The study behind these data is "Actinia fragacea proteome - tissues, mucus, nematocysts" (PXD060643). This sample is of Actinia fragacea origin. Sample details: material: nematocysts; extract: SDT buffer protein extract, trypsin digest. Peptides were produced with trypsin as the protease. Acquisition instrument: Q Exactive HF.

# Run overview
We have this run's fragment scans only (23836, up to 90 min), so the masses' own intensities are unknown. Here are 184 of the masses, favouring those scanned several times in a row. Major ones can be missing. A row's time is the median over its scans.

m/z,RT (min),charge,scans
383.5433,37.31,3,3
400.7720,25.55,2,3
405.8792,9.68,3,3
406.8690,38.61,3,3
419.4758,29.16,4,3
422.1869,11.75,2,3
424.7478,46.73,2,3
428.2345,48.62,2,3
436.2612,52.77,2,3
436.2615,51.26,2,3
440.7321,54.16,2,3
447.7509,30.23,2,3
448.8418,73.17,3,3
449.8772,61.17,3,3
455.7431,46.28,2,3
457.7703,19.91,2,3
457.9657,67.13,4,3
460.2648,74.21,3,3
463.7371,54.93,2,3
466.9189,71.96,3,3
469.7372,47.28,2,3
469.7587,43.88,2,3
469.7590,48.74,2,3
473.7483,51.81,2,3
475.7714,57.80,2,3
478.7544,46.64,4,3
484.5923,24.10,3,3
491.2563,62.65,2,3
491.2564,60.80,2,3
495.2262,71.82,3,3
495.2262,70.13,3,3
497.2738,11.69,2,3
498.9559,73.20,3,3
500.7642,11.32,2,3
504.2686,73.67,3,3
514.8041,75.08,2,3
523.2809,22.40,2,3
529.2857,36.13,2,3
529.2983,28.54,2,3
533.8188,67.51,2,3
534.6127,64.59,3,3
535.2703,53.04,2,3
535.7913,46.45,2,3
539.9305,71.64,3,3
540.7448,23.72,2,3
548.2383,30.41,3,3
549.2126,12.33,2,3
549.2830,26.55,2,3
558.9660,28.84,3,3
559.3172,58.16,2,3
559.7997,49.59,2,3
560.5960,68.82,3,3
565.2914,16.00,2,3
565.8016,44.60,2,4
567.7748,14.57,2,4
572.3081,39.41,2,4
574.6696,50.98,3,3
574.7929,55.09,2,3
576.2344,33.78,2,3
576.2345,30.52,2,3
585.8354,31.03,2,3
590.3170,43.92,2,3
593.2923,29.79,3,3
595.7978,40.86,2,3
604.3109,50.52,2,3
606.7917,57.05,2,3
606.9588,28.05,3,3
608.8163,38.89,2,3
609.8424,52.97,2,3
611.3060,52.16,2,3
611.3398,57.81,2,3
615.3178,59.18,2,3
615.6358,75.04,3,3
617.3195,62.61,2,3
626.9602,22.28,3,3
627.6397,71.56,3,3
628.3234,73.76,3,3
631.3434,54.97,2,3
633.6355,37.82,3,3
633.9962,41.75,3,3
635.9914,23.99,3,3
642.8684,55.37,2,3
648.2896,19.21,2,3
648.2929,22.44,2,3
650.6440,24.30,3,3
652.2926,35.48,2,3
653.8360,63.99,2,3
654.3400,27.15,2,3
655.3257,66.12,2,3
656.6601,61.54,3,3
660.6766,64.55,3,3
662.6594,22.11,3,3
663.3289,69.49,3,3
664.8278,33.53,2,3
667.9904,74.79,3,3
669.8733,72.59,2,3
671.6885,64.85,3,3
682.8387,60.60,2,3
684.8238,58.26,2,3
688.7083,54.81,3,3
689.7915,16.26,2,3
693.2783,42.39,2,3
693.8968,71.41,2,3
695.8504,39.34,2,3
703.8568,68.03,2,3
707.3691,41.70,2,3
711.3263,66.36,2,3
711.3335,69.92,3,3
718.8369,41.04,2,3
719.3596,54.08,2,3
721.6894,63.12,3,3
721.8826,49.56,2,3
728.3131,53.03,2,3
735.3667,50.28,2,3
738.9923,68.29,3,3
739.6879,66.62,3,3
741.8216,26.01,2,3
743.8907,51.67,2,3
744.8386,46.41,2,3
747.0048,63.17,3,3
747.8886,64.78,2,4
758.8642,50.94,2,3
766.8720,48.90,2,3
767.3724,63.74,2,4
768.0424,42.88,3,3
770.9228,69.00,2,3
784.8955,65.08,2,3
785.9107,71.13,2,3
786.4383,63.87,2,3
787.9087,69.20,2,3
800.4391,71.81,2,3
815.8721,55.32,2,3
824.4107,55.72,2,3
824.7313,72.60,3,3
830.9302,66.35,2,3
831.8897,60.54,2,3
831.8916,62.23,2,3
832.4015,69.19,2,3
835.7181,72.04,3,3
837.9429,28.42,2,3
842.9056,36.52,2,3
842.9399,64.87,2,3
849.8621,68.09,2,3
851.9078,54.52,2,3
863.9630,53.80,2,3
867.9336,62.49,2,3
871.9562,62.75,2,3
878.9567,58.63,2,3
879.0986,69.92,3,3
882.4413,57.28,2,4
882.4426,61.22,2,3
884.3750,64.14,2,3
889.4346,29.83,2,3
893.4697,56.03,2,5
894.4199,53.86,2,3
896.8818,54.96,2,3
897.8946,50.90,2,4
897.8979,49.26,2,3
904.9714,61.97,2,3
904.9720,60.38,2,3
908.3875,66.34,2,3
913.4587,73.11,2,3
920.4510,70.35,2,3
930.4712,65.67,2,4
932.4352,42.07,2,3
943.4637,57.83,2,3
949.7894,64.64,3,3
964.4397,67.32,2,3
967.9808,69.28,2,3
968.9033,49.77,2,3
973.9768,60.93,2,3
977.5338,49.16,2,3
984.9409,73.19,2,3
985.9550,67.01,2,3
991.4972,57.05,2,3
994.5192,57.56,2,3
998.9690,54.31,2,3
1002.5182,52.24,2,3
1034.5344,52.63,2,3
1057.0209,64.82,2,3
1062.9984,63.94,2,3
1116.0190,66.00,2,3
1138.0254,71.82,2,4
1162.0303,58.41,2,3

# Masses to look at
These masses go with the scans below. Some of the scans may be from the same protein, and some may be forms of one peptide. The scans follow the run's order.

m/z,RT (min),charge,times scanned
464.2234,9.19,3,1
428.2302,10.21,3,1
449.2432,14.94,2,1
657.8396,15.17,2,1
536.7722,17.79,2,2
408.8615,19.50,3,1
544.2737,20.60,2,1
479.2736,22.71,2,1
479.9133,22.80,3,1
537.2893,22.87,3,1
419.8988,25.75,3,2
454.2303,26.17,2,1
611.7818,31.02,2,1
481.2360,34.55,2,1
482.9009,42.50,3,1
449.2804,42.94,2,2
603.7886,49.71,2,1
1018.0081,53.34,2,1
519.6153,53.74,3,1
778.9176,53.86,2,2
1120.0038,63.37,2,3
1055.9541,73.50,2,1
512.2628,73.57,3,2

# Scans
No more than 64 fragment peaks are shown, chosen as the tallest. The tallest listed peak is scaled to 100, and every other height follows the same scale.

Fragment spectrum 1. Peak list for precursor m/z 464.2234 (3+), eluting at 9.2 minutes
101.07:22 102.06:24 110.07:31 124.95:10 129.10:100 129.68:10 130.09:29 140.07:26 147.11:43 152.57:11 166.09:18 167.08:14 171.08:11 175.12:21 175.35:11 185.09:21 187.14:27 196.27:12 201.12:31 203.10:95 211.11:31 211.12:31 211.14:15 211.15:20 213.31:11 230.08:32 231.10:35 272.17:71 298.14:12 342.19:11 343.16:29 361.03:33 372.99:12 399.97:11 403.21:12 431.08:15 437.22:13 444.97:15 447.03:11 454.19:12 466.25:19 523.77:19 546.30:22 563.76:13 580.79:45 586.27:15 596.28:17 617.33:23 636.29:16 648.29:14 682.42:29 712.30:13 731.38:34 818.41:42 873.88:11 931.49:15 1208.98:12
Hits:
* TENDLSNANREK	99%
Fragment annotation: 129.10 -> y1-H2O, 203.10 -> a2, 580.79 -> y10++, 147.11 -> y1, 818.41 -> y7, 231.10 -> b2, 731.38 -> y6, 343.16 -> NDL internal, 130.09 -> y1-NH3, 102.06 -> Imm-E, 617.33 -> y5, 546.30 -> y4, 466.25 -> y8++, 523.77 -> y9++, 636.29 -> y11-H2O++, 931.49 -> y8

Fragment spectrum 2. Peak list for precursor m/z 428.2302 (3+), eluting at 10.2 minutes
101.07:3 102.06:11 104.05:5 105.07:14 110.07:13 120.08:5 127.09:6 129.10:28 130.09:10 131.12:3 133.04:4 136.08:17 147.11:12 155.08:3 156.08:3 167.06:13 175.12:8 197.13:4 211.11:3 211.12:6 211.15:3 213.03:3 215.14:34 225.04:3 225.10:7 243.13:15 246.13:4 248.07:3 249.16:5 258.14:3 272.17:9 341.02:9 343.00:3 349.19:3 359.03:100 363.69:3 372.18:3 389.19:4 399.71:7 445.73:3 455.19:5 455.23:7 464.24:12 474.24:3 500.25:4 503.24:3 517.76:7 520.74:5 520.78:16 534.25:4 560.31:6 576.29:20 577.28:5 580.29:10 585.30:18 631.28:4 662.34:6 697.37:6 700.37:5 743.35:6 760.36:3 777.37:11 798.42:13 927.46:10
Hits:
* IEIETHRQEK	99%
Fragment annotation: 215.14 -> a2, 129.10 -> y1-H2O, 576.29 -> y9-H2O++, 585.30 -> y9++, 520.78 -> y8++, 243.13 -> b2, 798.42 -> y6, 110.07 -> Imm-H, 464.24 -> y7++, 147.11 -> y1, 102.06 -> Imm-E, 130.09 -> y1-NH3, 927.46 -> y7, 399.71 -> y6++, 455.23 -> y7-H2O++, 697.37 -> y5, 560.31 -> y4, 258.14 -> y2-H2O, 349.19 -> y5++, 101.07 -> Imm-Q

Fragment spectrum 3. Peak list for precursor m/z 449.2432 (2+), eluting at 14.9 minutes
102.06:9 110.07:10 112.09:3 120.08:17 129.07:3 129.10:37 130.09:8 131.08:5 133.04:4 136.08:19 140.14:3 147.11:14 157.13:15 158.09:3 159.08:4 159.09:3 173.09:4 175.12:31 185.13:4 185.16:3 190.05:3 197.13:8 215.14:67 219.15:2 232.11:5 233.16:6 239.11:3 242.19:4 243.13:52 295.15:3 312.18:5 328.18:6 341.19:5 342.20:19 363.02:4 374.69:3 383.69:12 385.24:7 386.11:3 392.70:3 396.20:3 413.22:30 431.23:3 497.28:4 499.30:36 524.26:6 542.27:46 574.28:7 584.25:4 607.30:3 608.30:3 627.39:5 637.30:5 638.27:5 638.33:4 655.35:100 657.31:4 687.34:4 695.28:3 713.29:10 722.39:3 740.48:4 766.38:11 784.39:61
Against scan 2, this peptide measures about 385.20 Da lighter. The peaks in common include scan 2's b2. Shifted by that mass, divided by the ion's charge: that scan's y5 to 312.18 (y2 here), y6 to 413.22 (y3 here), y7 to 542.27 (y4 here), y8++ to 328.18 (y5++ here), y9++ to 392.70 (y6++ here).
Hits:
* IEIETHR	99%
Fragment annotation: 655.35 -> y5, 215.14 -> a2, 784.39 -> y6, 243.13 -> b2, 542.27 -> y4, 175.12 -> y1, 413.22 -> y3, 383.69 -> y6-H2O++, 766.38 -> y6-H2O, 110.07 -> Imm-H, 102.06 -> Imm-E, 328.18 -> y5++, 524.26 -> y4-H2O, 312.18 -> y2, 158.09 -> y1-NH3, 239.11 -> TH internal, 295.15 -> y2-NH3, 392.70 -> y6++, 112.09 -> Imm-R-NH3, 396.20 -> y3-NH3

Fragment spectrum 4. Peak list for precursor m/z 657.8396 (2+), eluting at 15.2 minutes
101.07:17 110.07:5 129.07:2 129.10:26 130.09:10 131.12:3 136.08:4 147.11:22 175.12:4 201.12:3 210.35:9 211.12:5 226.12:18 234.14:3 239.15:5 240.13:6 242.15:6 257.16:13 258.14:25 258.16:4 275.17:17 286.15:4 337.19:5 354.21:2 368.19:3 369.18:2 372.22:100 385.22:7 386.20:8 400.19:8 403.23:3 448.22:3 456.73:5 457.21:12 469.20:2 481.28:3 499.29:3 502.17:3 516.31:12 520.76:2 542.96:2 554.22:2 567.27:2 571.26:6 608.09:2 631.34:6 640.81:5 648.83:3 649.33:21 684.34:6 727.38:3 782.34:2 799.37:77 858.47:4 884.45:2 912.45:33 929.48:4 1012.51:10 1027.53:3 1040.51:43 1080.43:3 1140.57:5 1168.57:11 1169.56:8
Hits:
* ARNDNLDLQQK	99%
Fragment annotation: 799.37 -> b7, 1040.51 -> b9, 912.45 -> b8, 129.10 -> y1-H2O, 258.14 -> y2-NH3, 147.11 -> y1, 649.33 -> parent-NH3++, 101.07 -> Imm-Q, 275.17 -> y2, 257.16 -> y2-H2O, 516.31 -> y4, 457.21 -> b4, 1168.57 -> b10, 130.09 -> y1-NH3, 1012.51 -> a9, 386.20 -> y3-NH3, 400.19 -> b7++, 385.22 -> y3-H2O, 684.34 -> b6, 571.26 -> b5, 631.34 -> y5, 242.15 -> LQ internal, 456.73 -> b8++, 211.12 -> b2-NH3, 1140.57 -> a10, 858.47 -> y7, 403.23 -> y3, 499.29 -> y4-NH3, 448.22 -> b8-NH3++, 782.34 -> b7-NH3, 520.76 -> b9++

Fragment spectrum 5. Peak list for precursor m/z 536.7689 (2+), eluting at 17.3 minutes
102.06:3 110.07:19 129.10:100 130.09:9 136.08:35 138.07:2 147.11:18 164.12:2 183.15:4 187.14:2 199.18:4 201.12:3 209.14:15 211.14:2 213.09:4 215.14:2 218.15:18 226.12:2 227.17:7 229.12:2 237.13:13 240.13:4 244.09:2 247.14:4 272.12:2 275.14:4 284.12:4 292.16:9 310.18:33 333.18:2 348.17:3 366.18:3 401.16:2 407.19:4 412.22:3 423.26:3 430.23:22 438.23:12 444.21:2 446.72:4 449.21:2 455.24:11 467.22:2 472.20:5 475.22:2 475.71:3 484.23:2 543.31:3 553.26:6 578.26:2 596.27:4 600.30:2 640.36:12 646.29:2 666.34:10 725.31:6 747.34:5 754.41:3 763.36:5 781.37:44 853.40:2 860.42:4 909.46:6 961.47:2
Hits:
* YKDLDGAYK	99%
Fragment annotation: 129.10 -> y1-H2O, 781.37 -> y7, 136.08 -> Imm-Y, 310.18 -> y2, 147.11 -> y1, 438.23 -> y4, 455.24 -> y8++, 666.34 -> y6, 292.16 -> b2, 130.09 -> y1-NH3, 909.46 -> y8, 553.26 -> y5, 763.36 -> b7, 407.19 -> b3, 446.72 -> y8-NH3++, 275.14 -> b2-NH3, 244.09 -> DGA internal, 401.16 -> DLDG internal
Looks chimeric with: HVETEEKNPLPDAK, 3+, precursor 536.27. Ions: 218.15 -> y2, 237.13 -> b2, 333.18 -> y3, 366.18 -> b3, 430.23 -> y4, 467.22 -> b4, 543.31 -> y5, 596.27 -> b5, 640.36 -> y6, 725.31 -> b6, 754.41 -> y7, 853.40 -> b7

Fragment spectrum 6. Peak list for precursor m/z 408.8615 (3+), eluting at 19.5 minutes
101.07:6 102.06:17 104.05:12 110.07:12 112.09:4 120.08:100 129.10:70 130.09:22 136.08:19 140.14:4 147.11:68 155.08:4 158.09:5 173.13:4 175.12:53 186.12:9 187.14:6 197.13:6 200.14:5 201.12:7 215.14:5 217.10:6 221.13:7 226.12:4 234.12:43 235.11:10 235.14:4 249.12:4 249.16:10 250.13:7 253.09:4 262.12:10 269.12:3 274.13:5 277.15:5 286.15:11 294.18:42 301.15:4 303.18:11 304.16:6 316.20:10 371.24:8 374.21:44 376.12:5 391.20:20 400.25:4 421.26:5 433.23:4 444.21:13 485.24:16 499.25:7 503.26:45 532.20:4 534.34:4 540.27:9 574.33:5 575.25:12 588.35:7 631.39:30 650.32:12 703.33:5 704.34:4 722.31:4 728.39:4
Hits:
* AKEDMFEAQR	99%
Fragment annotation: 120.08 -> Imm-F, 175.12 -> y1, 503.26 -> y4, 374.21 -> y3, 102.06 -> Imm-E, 485.24 -> y4-H2O, 444.21 -> b4, 104.05 -> Imm-M, 650.32 -> y5, 575.25 -> b5, 286.15 -> y2-NH3, 303.18 -> y2, 101.07 -> Imm-Q, 158.09 -> y1-NH3, 200.14 -> b2, 376.12 -> EDM internal, 722.31 -> b6, 112.09 -> Imm-R-NH3

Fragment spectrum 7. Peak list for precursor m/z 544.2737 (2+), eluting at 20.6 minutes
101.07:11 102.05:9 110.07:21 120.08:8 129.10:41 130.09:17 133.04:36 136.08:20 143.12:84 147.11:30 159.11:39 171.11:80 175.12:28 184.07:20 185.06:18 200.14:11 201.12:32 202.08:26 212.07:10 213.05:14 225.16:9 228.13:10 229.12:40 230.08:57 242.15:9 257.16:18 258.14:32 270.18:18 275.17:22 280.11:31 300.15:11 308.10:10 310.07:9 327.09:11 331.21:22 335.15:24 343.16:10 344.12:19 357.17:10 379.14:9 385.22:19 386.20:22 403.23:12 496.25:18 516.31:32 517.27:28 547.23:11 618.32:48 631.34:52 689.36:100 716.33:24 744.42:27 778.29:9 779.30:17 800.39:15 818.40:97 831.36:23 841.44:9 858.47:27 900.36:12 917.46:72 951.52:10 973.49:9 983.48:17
Compared with scan 4, the neutral mass is about 227.13 Da lighter. Recurring here: that scan's y1, y2, y3, y4, y5 and y7. Shifted by that mass: that scan's b4 to 230.08 (b2 here), b5 to 344.12 (b3 here).
Hits:
* NDNLDLQQK	99%
Fragment annotation: 230.08 -> b2, 631.34 -> y5, 129.10 -> y1-H2O, 258.14 -> y2-NH3, 516.31 -> y4, 147.11 -> y1, 858.47 -> y7, 744.42 -> y6, 202.08 -> a2, 275.17 -> y2, 386.20 -> y3-NH3, 344.12 -> b3, 385.22 -> y3-H2O, 257.16 -> y2-H2O, 130.09 -> y1-NH3, 213.05 -> b2-NH3, 403.23 -> y3, 327.09 -> b3-NH3, 101.07 -> Imm-Q, 343.16 -> DNL internal, 357.17 -> DLQ internal, 212.07 -> b2-H2O, 973.49 -> y8, 841.44 -> y7-NH3
Looks chimeric with: AVVEATGEGVR, 2+, precursor 544.29. Ions: 171.11 -> b2, 175.12 -> y1, 270.18 -> b3, 331.21 -> y3, 517.27 -> y5, 618.32 -> y6, 689.36 -> y7, 818.40 -> y8, 917.46 -> y9

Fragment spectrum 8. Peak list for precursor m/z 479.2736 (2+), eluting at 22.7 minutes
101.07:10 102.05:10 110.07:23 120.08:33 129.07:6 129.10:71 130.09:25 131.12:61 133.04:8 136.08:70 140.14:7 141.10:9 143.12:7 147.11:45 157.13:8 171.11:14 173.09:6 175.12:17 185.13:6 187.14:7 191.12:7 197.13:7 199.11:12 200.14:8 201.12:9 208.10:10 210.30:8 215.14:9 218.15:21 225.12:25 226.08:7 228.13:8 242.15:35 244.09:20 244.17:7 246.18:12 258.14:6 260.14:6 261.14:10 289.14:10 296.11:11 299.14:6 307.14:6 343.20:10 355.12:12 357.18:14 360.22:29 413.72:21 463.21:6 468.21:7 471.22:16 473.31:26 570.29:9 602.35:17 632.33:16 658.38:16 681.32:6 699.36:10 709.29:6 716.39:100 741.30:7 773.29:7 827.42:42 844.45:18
Hits:
* LQNELNVK	99%
Fragment annotation: 716.39 -> y6, 129.10 -> y1-H2O, 147.11 -> y1, 827.42 -> y7-NH3, 242.15 -> b2, 360.22 -> y3, 473.31 -> y4, 130.09 -> y1-NH3, 225.12 -> b2-NH3, 413.72 -> y7-H2O++, 844.45 -> y7, 602.35 -> y5, 471.22 -> NELN internal, 357.18 -> NEL internal, 246.18 -> y2, 102.05 -> Imm-E, 699.36 -> y6-NH3, 101.07 -> Imm-Q, 343.20 -> y3-NH3, 468.21 -> b4-NH3

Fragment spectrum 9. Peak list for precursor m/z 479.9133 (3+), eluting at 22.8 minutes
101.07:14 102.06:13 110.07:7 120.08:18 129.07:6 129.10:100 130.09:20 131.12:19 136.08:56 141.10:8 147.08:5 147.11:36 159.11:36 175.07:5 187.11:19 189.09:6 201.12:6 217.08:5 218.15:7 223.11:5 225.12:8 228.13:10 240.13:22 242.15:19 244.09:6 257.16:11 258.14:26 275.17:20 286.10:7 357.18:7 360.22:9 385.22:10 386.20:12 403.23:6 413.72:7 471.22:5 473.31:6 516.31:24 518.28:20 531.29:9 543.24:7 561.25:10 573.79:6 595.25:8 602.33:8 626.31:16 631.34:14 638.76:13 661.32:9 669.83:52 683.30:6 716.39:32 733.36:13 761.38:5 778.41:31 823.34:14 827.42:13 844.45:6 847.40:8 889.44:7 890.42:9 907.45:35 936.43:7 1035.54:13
Hits:
* VSSEKEFDLQQK	99%
Fragment annotation: 129.10 -> y1-H2O, 669.83 -> y11++, 159.11 -> a2, 147.11 -> y1, 907.45 -> y7, 778.41 -> y6, 258.14 -> y2-NH3, 516.31 -> y4, 130.09 -> y1-NH3, 518.28 -> y8++, 275.17 -> y2, 187.11 -> b2, 120.08 -> Imm-F, 626.31 -> y10++, 631.34 -> y5, 101.07 -> Imm-Q, 1035.54 -> y8, 102.06 -> Imm-E, 386.20 -> y3-NH3, 257.16 -> y2-H2O, 385.22 -> y3-H2O, 661.32 -> y11-NH3++, 890.42 -> y7-NH3, 357.18 -> DLQ internal, 889.44 -> y7-H2O, 573.79 -> y9-H2O++, 403.23 -> y3, 189.09 -> SE-CO internal, 761.38 -> y6-NH3, 217.08 -> SE internal, 175.07 -> SS internal, 147.08 -> SS-CO internal
Looks chimeric with: LQNELNVK, 2+, precursor 479.27. Ions: 242.15 -> b2, 360.22 -> y3, 473.31 -> y4, 716.39 -> y6, 844.45 -> y7

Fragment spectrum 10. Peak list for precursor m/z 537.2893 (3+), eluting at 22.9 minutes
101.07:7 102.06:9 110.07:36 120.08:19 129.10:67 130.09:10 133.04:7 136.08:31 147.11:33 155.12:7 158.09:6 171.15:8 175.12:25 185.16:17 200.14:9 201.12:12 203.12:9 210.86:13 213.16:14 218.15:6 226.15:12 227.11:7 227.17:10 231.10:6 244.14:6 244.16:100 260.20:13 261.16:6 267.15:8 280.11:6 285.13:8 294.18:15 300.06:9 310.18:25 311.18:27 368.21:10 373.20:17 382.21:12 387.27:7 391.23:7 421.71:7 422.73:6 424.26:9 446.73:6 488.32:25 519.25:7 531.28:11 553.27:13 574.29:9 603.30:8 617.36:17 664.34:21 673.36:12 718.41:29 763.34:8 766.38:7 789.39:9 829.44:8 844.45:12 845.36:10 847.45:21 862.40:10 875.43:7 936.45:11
Hits:
* SRYEKVETETVIR	99%
Fragment annotation: 136.08 -> Imm-Y, 718.41 -> y6, 488.32 -> y4, 175.12 -> y1, 847.45 -> y7, 664.34 -> b5, 617.36 -> y5, 373.20 -> b6-H2O++, 382.21 -> b6++, 531.28 -> parent-H2O+++, 102.06 -> Imm-E, 829.44 -> y7-H2O, 387.27 -> y3, 875.43 -> b7-NH3, 227.11 -> b2-NH3, 446.73 -> b7++, 158.09 -> y1-NH3, 244.14 -> b2

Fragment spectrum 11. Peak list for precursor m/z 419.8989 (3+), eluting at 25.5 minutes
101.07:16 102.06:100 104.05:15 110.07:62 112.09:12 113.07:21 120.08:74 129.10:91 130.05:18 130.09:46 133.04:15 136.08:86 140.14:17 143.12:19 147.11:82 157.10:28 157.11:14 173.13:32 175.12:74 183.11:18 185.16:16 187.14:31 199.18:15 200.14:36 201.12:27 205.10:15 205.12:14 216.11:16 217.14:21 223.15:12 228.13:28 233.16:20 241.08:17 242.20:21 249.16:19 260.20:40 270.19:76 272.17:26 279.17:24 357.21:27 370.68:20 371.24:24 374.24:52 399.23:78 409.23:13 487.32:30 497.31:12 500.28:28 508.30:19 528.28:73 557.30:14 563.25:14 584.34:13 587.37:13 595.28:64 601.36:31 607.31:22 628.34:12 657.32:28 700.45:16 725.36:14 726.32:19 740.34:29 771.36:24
Hits:
* RLEEENINLK	99%
Fragment annotation: 102.06 -> Imm-E, 129.10 -> y1-H2O, 147.11 -> y1, 399.23 -> b3, 270.19 -> b2, 528.28 -> b4, 374.24 -> y3, 130.09 -> y1-NH3, 260.20 -> y2, 601.36 -> y5, 487.32 -> y4, 500.28 -> a4, 657.32 -> b5, 357.21 -> y3-NH3, 771.36 -> b6, 371.24 -> a3, 242.20 -> a2, 584.34 -> y5-NH3, 112.09 -> Imm-R-NH3

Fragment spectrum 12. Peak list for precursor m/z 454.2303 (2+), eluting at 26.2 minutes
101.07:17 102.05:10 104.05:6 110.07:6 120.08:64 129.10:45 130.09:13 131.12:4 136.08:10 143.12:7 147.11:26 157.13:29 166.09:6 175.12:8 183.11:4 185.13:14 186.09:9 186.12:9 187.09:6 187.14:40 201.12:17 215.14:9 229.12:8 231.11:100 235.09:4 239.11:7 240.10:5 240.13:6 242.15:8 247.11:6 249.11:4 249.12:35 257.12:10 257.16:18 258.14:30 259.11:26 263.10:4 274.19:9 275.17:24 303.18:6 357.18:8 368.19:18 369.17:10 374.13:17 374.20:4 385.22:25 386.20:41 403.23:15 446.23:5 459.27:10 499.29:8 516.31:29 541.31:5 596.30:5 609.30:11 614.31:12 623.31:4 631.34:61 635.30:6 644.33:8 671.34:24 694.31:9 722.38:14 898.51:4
Compared with scan 9, the neutral mass is about 530.27 Da lighter. Shared peaks include scan 9's y1, y2, y3, y4 and y5.
Hits:
* EFDLQQK	99%
Fragment annotation: 120.08 -> Imm-F, 631.34 -> y5, 129.10 -> y1-H2O, 386.20 -> y3-NH3, 249.12 -> a2, 258.14 -> y2-NH3, 516.31 -> y4, 259.11 -> b2-H2O, 147.11 -> y1, 385.22 -> y3-H2O, 275.17 -> y2, 257.16 -> y2-H2O, 201.12 -> DL-CO internal, 101.07 -> Imm-Q, 374.13 -> b3-H2O, 403.23 -> y3, 130.09 -> y1-NH3, 614.31 -> y5-NH3, 102.05 -> a1, 257.12 -> QQ internal, 242.15 -> LQ internal, 357.18 -> DLQ internal, 499.29 -> y4-NH3, 229.12 -> DL internal, 263.10 -> FD internal

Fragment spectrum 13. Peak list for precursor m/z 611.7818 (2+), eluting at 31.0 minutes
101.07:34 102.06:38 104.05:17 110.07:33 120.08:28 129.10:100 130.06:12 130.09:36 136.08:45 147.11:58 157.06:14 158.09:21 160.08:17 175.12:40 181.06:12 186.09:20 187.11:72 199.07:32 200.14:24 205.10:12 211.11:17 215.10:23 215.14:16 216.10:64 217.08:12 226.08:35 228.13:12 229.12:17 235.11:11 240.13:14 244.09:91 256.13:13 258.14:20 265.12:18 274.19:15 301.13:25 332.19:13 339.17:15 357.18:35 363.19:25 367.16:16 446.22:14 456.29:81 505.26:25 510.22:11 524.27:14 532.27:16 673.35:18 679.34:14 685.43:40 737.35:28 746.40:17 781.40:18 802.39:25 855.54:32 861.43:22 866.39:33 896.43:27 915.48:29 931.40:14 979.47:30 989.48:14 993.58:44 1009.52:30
Hits:
* NELENLM[Oxidation]SEK	90%
Fragment annotation: 129.10 -> y1-H2O, 244.09 -> b2, 216.10 -> a2, 147.11 -> y1, 102.06 -> Imm-E, 130.09 -> y1-NH3, 226.08 -> b2-H2O, 357.18 -> b3, 866.39 -> y7, 979.47 -> y8, 915.48 -> y8-CH4SO, 737.35 -> y6, 363.19 -> y3, 802.39 -> y7-CH4SO, 258.14 -> y2-H2O, 673.35 -> y6-CH4SO, 104.05 -> Imm-M, 339.17 -> b3-H2O, 446.22 -> y4-CH4SO, 510.22 -> y4
Looks chimeric with: MTQDTLEEVR, 2+, precursor 611.29. Ions: 175.12 -> y1, 274.19 -> y2, 532.27 -> y4, 746.40 -> y6, 861.43 -> y7, 989.48 -> y8

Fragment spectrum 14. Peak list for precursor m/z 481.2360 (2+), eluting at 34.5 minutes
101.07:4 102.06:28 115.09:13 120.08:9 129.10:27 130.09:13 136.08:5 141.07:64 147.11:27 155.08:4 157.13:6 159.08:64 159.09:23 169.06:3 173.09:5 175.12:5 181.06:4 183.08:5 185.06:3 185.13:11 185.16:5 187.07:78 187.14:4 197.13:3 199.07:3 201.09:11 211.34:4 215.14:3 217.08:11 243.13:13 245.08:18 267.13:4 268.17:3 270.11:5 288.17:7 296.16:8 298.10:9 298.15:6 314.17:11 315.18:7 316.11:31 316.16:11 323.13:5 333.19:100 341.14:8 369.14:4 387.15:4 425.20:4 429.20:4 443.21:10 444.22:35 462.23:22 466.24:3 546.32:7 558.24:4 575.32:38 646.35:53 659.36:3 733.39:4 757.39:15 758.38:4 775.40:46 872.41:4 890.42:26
Hits:
* ADEALEWK	99%
Fragment annotation: 333.19 -> y2, 187.07 -> b2, 159.08 -> a2, 646.35 -> y5, 775.40 -> y6, 575.32 -> y4, 444.22 -> y3-H2O, 316.11 -> b3, 102.06 -> Imm-E, 147.11 -> y1, 129.10 -> y1-H2O, 890.42 -> y7, 159.09 -> Imm-W, 462.23 -> y3, 245.08 -> DE internal, 757.39 -> y6-H2O, 243.13 -> LE internal, 130.09 -> y1-NH3, 201.09 -> EA internal, 217.08 -> DE-CO internal, 185.13 -> AL internal, 314.17 -> EAL internal, 316.16 -> y2-NH3, 443.21 -> EALE internal, 298.10 -> b3-H2O, 296.16 -> EAL-H2O internal, 315.18 -> y2-H2O, 157.13 -> AL-CO internal, 183.08 -> EA-H2O internal, 173.09 -> EA-CO internal, 387.15 -> b4, 429.20 -> DEAL internal, 369.14 -> b4-H2O, 872.41 -> y7-H2O, 215.14 -> LE-CO internal, 169.06 -> b2-H2O

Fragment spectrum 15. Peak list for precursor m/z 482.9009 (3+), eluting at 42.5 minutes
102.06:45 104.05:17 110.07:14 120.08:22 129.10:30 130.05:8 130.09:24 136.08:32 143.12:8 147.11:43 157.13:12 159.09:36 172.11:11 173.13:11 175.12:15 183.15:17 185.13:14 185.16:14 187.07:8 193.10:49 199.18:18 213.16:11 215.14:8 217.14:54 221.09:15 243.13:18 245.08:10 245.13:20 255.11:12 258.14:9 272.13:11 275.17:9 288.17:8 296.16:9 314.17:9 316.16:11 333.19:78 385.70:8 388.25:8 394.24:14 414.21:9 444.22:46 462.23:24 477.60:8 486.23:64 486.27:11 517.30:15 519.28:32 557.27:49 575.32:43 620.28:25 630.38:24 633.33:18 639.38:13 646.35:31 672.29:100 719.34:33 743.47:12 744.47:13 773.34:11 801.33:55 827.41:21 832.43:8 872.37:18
Against scan 14, this peptide measures about 485.22 Da heavier. Recurring here: scan 14's y1, y2, y3, y4 and y5. Moved by the same mass: that scan's b2 to 672.29 (b6 here), b3 to 801.33 (b7 here), b4 to 872.37 (b8 here).
Hits:
* DRVDADEALEWK	99%
Fragment annotation: 672.29 -> b6, 333.19 -> y2, 486.23 -> b4, 801.33 -> b7, 557.27 -> b5, 444.22 -> y3-H2O, 102.06 -> Imm-E, 575.32 -> y4, 147.11 -> y1, 159.09 -> Imm-W, 646.35 -> y5, 129.10 -> y1-H2O, 462.23 -> y3, 130.09 -> y1-NH3, 872.37 -> b8, 243.13 -> LE internal, 185.13 -> AL internal, 157.13 -> AL-CO internal, 255.11 -> b2-NH3, 272.13 -> b2, 773.34 -> a7, 316.16 -> y2-NH3, 245.08 -> DE internal, 314.17 -> EAL internal, 296.16 -> EAL-H2O internal, 187.07 -> DA internal, 215.14 -> LE-CO internal

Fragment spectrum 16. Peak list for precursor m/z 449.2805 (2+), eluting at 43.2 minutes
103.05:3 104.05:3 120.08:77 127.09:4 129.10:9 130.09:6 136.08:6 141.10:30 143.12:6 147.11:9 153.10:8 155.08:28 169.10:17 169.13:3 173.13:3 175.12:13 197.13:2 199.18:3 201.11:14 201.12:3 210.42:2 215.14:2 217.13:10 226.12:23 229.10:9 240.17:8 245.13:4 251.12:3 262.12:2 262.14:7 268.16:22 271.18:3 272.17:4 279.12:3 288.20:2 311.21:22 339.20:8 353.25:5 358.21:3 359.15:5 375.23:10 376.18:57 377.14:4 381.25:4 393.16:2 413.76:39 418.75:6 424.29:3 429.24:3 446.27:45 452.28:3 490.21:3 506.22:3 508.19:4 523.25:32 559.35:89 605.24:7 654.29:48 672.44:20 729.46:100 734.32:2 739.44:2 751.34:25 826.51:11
Hits:
* APGIIASLR	99%
Fragment annotation: 729.46 -> y7, 559.35 -> y5, 446.27 -> y4, 413.76 -> y8++, 141.10 -> a2, 155.08 -> PG internal, 226.12 -> b3, 268.16 -> PGI internal, 311.21 -> a4, 672.44 -> y6, 169.10 -> b2, 175.12 -> y1, 826.51 -> y8, 375.23 -> y3, 339.20 -> b4, 381.25 -> PGII internal, 127.09 -> PG-CO internal, 201.12 -> SL internal, 271.18 -> y2-NH3, 173.13 -> SL-CO internal, 452.28 -> b5, 429.24 -> y4-NH3, 424.29 -> a5, 358.21 -> y3-NH3, 288.20 -> y2

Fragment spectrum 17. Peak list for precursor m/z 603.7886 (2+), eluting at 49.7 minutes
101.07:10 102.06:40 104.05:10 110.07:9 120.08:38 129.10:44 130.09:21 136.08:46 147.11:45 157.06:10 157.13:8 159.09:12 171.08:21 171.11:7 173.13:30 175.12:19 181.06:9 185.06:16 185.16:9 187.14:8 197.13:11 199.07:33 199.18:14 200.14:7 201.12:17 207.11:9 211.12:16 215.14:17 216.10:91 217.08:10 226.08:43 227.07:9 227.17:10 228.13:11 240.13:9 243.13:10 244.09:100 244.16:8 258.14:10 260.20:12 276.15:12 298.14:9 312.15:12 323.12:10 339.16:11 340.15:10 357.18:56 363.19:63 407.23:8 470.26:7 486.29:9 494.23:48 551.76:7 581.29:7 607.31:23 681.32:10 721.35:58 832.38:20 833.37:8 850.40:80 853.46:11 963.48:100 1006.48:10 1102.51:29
Against scan 13, this peptide measures about 15.99 Da lighter. The peaks in common include scan 13's b2, b3, y1 and y3. Moved by the same mass: scan 13's y4 to 494.23, y6 to 721.35, y7 to 850.40, y8 to 963.48.
Hits:
* NELENLMSEK	99%
Fragment annotation: 963.48 -> y8, 244.09 -> b2, 216.10 -> a2, 850.40 -> y7, 363.19 -> y3, 721.35 -> y6, 357.18 -> b3, 494.23 -> y4, 147.11 -> y1, 129.10 -> y1-H2O, 226.08 -> b2-H2O, 102.06 -> Imm-E, 199.07 -> SE-H2O internal, 607.31 -> y5, 130.09 -> y1-NH3, 832.38 -> y7-H2O, 215.14 -> EL-CO internal, 276.15 -> y2, 228.13 -> NL internal, 339.16 -> b3-H2O, 243.13 -> EL internal, 217.08 -> SE internal, 104.05 -> Imm-M, 258.14 -> y2-H2O, 340.15 -> b3-NH3, 227.07 -> b2-NH3, 833.37 -> y7-NH3, 470.26 -> LENL internal, 200.14 -> NL-CO internal

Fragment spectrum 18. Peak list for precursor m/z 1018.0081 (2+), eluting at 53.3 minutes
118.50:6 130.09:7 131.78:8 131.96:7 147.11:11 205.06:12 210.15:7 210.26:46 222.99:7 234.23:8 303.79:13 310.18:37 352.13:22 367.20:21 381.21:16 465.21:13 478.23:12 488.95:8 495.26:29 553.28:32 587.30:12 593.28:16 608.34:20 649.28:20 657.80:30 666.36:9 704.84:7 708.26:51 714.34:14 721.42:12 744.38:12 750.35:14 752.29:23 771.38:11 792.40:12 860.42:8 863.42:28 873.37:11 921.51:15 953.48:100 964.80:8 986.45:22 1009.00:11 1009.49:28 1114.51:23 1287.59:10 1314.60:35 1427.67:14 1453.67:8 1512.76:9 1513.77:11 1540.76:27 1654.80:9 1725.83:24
Hits:
* SQERENELQAELLNAYK	99%
Fragment annotation: 310.18 -> y2, 1314.60 -> b11, 657.80 -> b11++, 495.26 -> y4, 863.42 -> b15++, 1009.49 -> parent-NH3++, 1540.76 -> b13, 1725.83 -> b15, 1114.51 -> b9, 986.45 -> b8, 608.34 -> y5, 649.28 -> b11-NH3++, 593.28 -> b10++, 381.21 -> y3, 921.51 -> y8, 714.34 -> b12++, 1427.67 -> b12, 478.23 -> y4-NH3, 721.42 -> y6, 147.11 -> y1, 1009.00 -> parent-H2O++, 1513.77 -> a13 isotope, 873.37 -> b7, 1654.80 -> b14, 1512.76 -> a13, 130.09 -> y1-NH3

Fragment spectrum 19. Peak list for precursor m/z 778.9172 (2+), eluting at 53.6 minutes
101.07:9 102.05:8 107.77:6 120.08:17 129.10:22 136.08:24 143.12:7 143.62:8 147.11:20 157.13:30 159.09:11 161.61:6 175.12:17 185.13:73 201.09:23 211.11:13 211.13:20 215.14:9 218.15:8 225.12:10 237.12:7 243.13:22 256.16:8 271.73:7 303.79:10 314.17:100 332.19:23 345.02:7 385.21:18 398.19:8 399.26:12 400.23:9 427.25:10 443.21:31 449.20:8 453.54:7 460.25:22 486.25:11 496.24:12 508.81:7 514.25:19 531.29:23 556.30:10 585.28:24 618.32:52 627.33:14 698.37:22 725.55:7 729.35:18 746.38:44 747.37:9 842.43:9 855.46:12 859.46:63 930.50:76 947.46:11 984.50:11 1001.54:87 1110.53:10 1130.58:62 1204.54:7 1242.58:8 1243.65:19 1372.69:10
Hits:
* IAELEAALQSAQNAK	99%
Fragment annotation: 314.17 -> b3, 1001.54 -> y10, 930.50 -> y9, 185.13 -> b2, 859.46 -> y8, 1130.58 -> y11, 618.32 -> y6, 746.38 -> y7, 443.21 -> AELE internal, 157.13 -> a2, 332.19 -> y3, 531.29 -> y5, 201.09 -> AE internal, 698.37 -> b7, 243.13 -> EL internal, 460.25 -> y4, 129.10 -> y1-H2O, 147.11 -> y1, 1243.65 -> y12, 729.35 -> y7-NH3, 385.21 -> LEAA internal, 627.33 -> b6, 399.26 -> a4, 984.50 -> y10-NH3, 1372.69 -> y13, 427.25 -> b4, 556.30 -> b5, 225.12 -> EL-H2O internal, 215.14 -> EL-CO internal, 842.43 -> y8-NH3, 101.07 -> Imm-Q, 256.16 -> AAL internal, 218.15 -> y2, 102.05 -> Imm-E

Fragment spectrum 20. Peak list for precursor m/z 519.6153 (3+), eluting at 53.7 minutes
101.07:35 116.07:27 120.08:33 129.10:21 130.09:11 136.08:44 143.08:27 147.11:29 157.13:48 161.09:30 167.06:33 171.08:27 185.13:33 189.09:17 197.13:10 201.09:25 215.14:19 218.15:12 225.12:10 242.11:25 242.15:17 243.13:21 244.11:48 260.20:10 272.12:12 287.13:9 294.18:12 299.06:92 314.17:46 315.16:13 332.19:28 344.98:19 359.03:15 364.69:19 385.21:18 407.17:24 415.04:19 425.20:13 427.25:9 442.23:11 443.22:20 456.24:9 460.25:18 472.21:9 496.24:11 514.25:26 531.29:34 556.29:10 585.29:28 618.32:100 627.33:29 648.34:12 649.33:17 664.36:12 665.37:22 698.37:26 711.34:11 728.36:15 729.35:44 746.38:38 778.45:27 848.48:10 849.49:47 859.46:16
The same neutral mass as scan 19, at another charge and at about the same time. The peaks in common include scan 19's y1, y2, y3, y4, y5, y6, y7 and y8.
Hits:
* IAELEAALQSAQNAK	99%
Fragment annotation: 618.32 -> y6, 157.13 -> a2, 314.17 -> b3, 729.35 -> y7-NH3, 746.38 -> y7, 101.07 -> Imm-Q, 531.29 -> y5, 185.13 -> b2, 147.11 -> y1, 627.33 -> b6, 332.19 -> y3, 698.37 -> b7, 129.10 -> y1-H2O, 443.22 -> y4-NH3, 364.69 -> y7-H2O++, 385.21 -> LEAA internal, 460.25 -> y4, 859.46 -> y8, 728.36 -> y7-H2O, 315.16 -> y3-NH3, 218.15 -> y2, 272.12 -> EAA internal, 130.09 -> y1-NH3, 556.29 -> b5, 427.25 -> b4, 287.13 -> QSA internal

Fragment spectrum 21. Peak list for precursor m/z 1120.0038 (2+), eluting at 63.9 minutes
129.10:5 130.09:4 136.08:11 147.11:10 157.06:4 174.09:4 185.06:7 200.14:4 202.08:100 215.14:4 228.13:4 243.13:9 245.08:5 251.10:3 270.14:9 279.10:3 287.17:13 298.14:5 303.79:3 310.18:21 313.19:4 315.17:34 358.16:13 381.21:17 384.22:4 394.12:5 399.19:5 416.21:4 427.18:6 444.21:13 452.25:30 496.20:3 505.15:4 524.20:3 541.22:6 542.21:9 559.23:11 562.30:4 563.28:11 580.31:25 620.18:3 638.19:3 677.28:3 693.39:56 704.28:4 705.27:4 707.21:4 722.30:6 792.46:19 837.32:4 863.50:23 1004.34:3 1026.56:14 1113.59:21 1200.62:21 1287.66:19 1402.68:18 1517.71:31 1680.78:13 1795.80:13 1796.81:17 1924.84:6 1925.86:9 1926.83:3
Hits:
* SNIEDYDDSSSYAVLQAAYK	99%
Fragment annotation: 202.08 -> b2, 693.39 -> y6, 315.17 -> b3, 1517.71 -> y14, 452.25 -> y4, 580.31 -> y5, 863.50 -> y8, 1113.59 -> y10, 1200.62 -> y11, 310.18 -> y2, 792.46 -> y7, 1287.66 -> y12, 1402.68 -> y13, 381.21 -> y3, 1796.81 -> y16 isotope, 1026.56 -> y9, 358.16 -> IED internal, 444.21 -> b4, 1680.78 -> y15, 1795.80 -> y16, 287.17 -> a3, 563.28 -> y5-NH3, 136.08 -> Imm-Y, 559.23 -> b5, 147.11 -> y1, 542.21 -> b5-NH3, 1925.86 -> y17 isotope, 243.13 -> IE internal, 185.06 -> b2-NH3, 541.22 -> b5-H2O, 1924.84 -> y17, 427.18 -> b4-NH3, 722.30 -> b6, 129.10 -> y1-H2O, 298.14 -> b3-NH3, 245.08 -> ED internal, 394.12 -> DYD internal, 704.28 -> b6-H2O, 313.19 -> LQA internal, 228.13 -> NI internal, 705.27 -> b6-NH3, 837.32 -> b7, 384.22 -> LQAA internal, 215.14 -> IE-CO internal, 130.09 -> y1-NH3, 200.14 -> NI-CO internal, 416.21 -> a4, 174.09 -> a2, 251.10 -> SY internal, 279.10 -> DY internal

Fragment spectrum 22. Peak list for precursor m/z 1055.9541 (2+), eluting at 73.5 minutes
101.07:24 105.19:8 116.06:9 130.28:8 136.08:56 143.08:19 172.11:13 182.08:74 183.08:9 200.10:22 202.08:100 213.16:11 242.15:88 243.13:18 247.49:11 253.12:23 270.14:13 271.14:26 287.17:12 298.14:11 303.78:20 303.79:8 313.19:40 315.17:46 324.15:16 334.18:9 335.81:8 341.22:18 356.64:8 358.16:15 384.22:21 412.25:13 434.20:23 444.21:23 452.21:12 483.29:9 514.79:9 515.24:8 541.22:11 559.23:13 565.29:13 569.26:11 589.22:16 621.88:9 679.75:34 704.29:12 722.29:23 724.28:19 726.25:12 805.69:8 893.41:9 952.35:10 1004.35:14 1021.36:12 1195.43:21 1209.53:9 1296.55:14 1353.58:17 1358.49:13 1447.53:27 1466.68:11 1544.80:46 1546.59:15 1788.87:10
Relative to scan 21, this peptide measures about 128.10 Da lighter. Shared peaks include that scan's b2, b3, b4, b5 and b6. Moved by the same mass: scan 21's y2 to 182.08 (y1 here), y3 to 253.12 (y2 here), y4 to 324.15 (y3 here), y5 to 452.21 (y4 here), y6 to 565.29 (y5 here).
Hits:
* SNIEDYDDSSSYAVLQAAY	99%
Fragment annotation: 202.08 -> b2, 242.15 -> LQ internal, 182.08 -> y1, 136.08 -> Imm-Y, 315.17 -> b3, 313.19 -> LQA internal, 1447.53 -> b13, 271.14 -> QAA internal, 101.07 -> Imm-Q, 434.20 -> y4-H2O, 253.12 -> y2, 444.21 -> b4, 722.29 -> b6, 200.10 -> QA internal, 1195.43 -> b11-H2O, 384.22 -> LQAA internal, 143.08 -> AA internal, 243.13 -> IE internal, 341.22 -> VLQ internal, 324.15 -> y3, 1546.59 -> b14, 358.16 -> IED internal, 565.29 -> y5, 172.11 -> QA-CO internal, 559.23 -> b5, 412.25 -> AVLQ internal, 1358.49 -> b12-H2O, 287.17 -> a3, 452.21 -> y4, 704.29 -> b6-H2O, 1021.36 -> b9-H2O, 541.22 -> b5-H2O, 298.14 -> b3-NH3, 213.16 -> VL internal, 952.35 -> b8, 334.18 -> YAV internal

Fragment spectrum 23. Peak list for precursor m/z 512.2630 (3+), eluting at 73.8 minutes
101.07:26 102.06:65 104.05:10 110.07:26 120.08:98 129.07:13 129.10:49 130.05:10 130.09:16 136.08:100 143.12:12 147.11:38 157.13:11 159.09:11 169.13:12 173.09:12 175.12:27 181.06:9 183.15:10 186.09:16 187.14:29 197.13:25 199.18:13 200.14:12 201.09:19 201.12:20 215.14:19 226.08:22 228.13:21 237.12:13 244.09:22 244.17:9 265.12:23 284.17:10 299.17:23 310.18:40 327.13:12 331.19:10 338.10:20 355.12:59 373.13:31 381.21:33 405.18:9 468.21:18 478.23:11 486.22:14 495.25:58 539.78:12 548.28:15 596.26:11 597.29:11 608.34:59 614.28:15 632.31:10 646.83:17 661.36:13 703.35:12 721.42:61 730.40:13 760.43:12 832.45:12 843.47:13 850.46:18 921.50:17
Relative to scan 18, the neutral mass is about 500.23 Da lighter. Shared peaks include that scan's y1, y2, y3, y4, y5, y6 and y8. Moved by the same mass: that scan's b7 to 373.13 (b3 here), b8 to 486.22 (b4 here), b9 to 614.28 (b5 here).
Hits:
* ENELQAELLNAYK	99%
Fragment annotation: 136.08 -> Imm-Y, 102.06 -> a1, 721.42 -> y6, 608.34 -> y5, 355.12 -> b3-H2O, 495.25 -> y4, 129.10 -> y1-H2O, 310.18 -> y2, 147.11 -> y1, 381.21 -> y3, 373.13 -> b3, 101.07 -> Imm-Q, 299.17 -> LNA internal, 226.08 -> b2-H2O, 244.09 -> b2, 228.13 -> LN internal, 201.09 -> AE internal, 468.21 -> b4-H2O, 850.46 -> y7, 921.50 -> y8, 186.09 -> NA internal, 130.09 -> y1-NH3, 614.28 -> b5, 486.22 -> b4, 832.45 -> y7-H2O, 173.09 -> AE-CO internal, 200.14 -> LN-CO internal, 596.26 -> b5-H2O, 478.23 -> y4-NH3

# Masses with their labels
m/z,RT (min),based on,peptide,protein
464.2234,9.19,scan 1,TENDLSNANREK,Major antigen-like (A0A6P8ILG1)
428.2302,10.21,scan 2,IEIETHRQEK,Major antigen-like (A0A6P8ILG1)
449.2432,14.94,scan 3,IEIETHR,Major antigen-like (A0A6P8ILG1)
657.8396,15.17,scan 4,ARNDNLDLQQK,Major antigen-like (A0A6P8ILG1)
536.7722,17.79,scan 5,YKDLDGAYK,Major antigen-like (A0A6P8ILG1)
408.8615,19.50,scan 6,AKEDMFEAQR,Major antigen-like (A0A6P8ILG1)
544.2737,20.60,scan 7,NDNLDLQQK,Major antigen-like (A0A6P8ILG1)
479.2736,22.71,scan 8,LQNELNVK,Major antigen-like (A0A6P8ILG1)
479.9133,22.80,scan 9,VSSEKEFDLQQK,Major antigen-like (A0A6P8ILG1)
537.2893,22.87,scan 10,SRYEKVETETVIR,Major antigen-like (A0A6P8ILG1)
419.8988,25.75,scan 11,RLEEENINLK,Major antigen-like (A0A6P8ILG1)
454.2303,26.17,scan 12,EFDLQQK,Major antigen-like (A0A6P8ILG1)
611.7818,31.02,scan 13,NELENLM[Oxidation]SEK,Major antigen-like (A0A6P8ILG1)
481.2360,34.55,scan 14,ADEALEWK,Major antigen-like (A0A6P8ILG1)
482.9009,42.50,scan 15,DRVDADEALEWK,Major antigen-like (A0A6P8ILG1)
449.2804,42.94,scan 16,APGIIASLR,Major antigen-like (A0A6P8ILG1)
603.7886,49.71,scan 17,NELENLMSEK,Major antigen-like (A0A6P8ILG1)
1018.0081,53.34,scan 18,SQERENELQAELLNAYK,Major antigen-like (A0A6P8ILG1)
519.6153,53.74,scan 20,IAELEAALQSAQNAK,Major antigen-like (A0A6P8ILG1)
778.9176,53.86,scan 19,IAELEAALQSAQNAK,Major antigen-like (A0A6P8ILG1)
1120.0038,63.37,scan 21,SNIEDYDDSSSYAVLQAAYK,Major antigen-like (A0A6P8ILG1)
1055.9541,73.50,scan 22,SNIEDYDDSSSYAVLQAAY,Major antigen-like (A0A6P8ILG1)
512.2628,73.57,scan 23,ENELQAELLNAYK,Major antigen-like (A0A6P8ILG1)

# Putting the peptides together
- Scans 1, 2, 3, 4, 5, 6, 7, 8, 9, 10, 11, 12, 13, 14, 15, 16, 17, 18, 19, 20, 21, 22 and 23: 21 peptides of Major antigen-like (LOC116302485, A0A6P8ILG1, Actinia tenebrosa). These scans cover residues 1345-1355, 1582-1591, 1603-1614, 1724-1732, 1836-1845, 1962-1969, 2006-2015, 2052-2060, 2083-2094, 2122-2133, 2206-2220, 2323-2332, 2379-2391, 2530-2549 and 2551-2567 of its 2835 residues.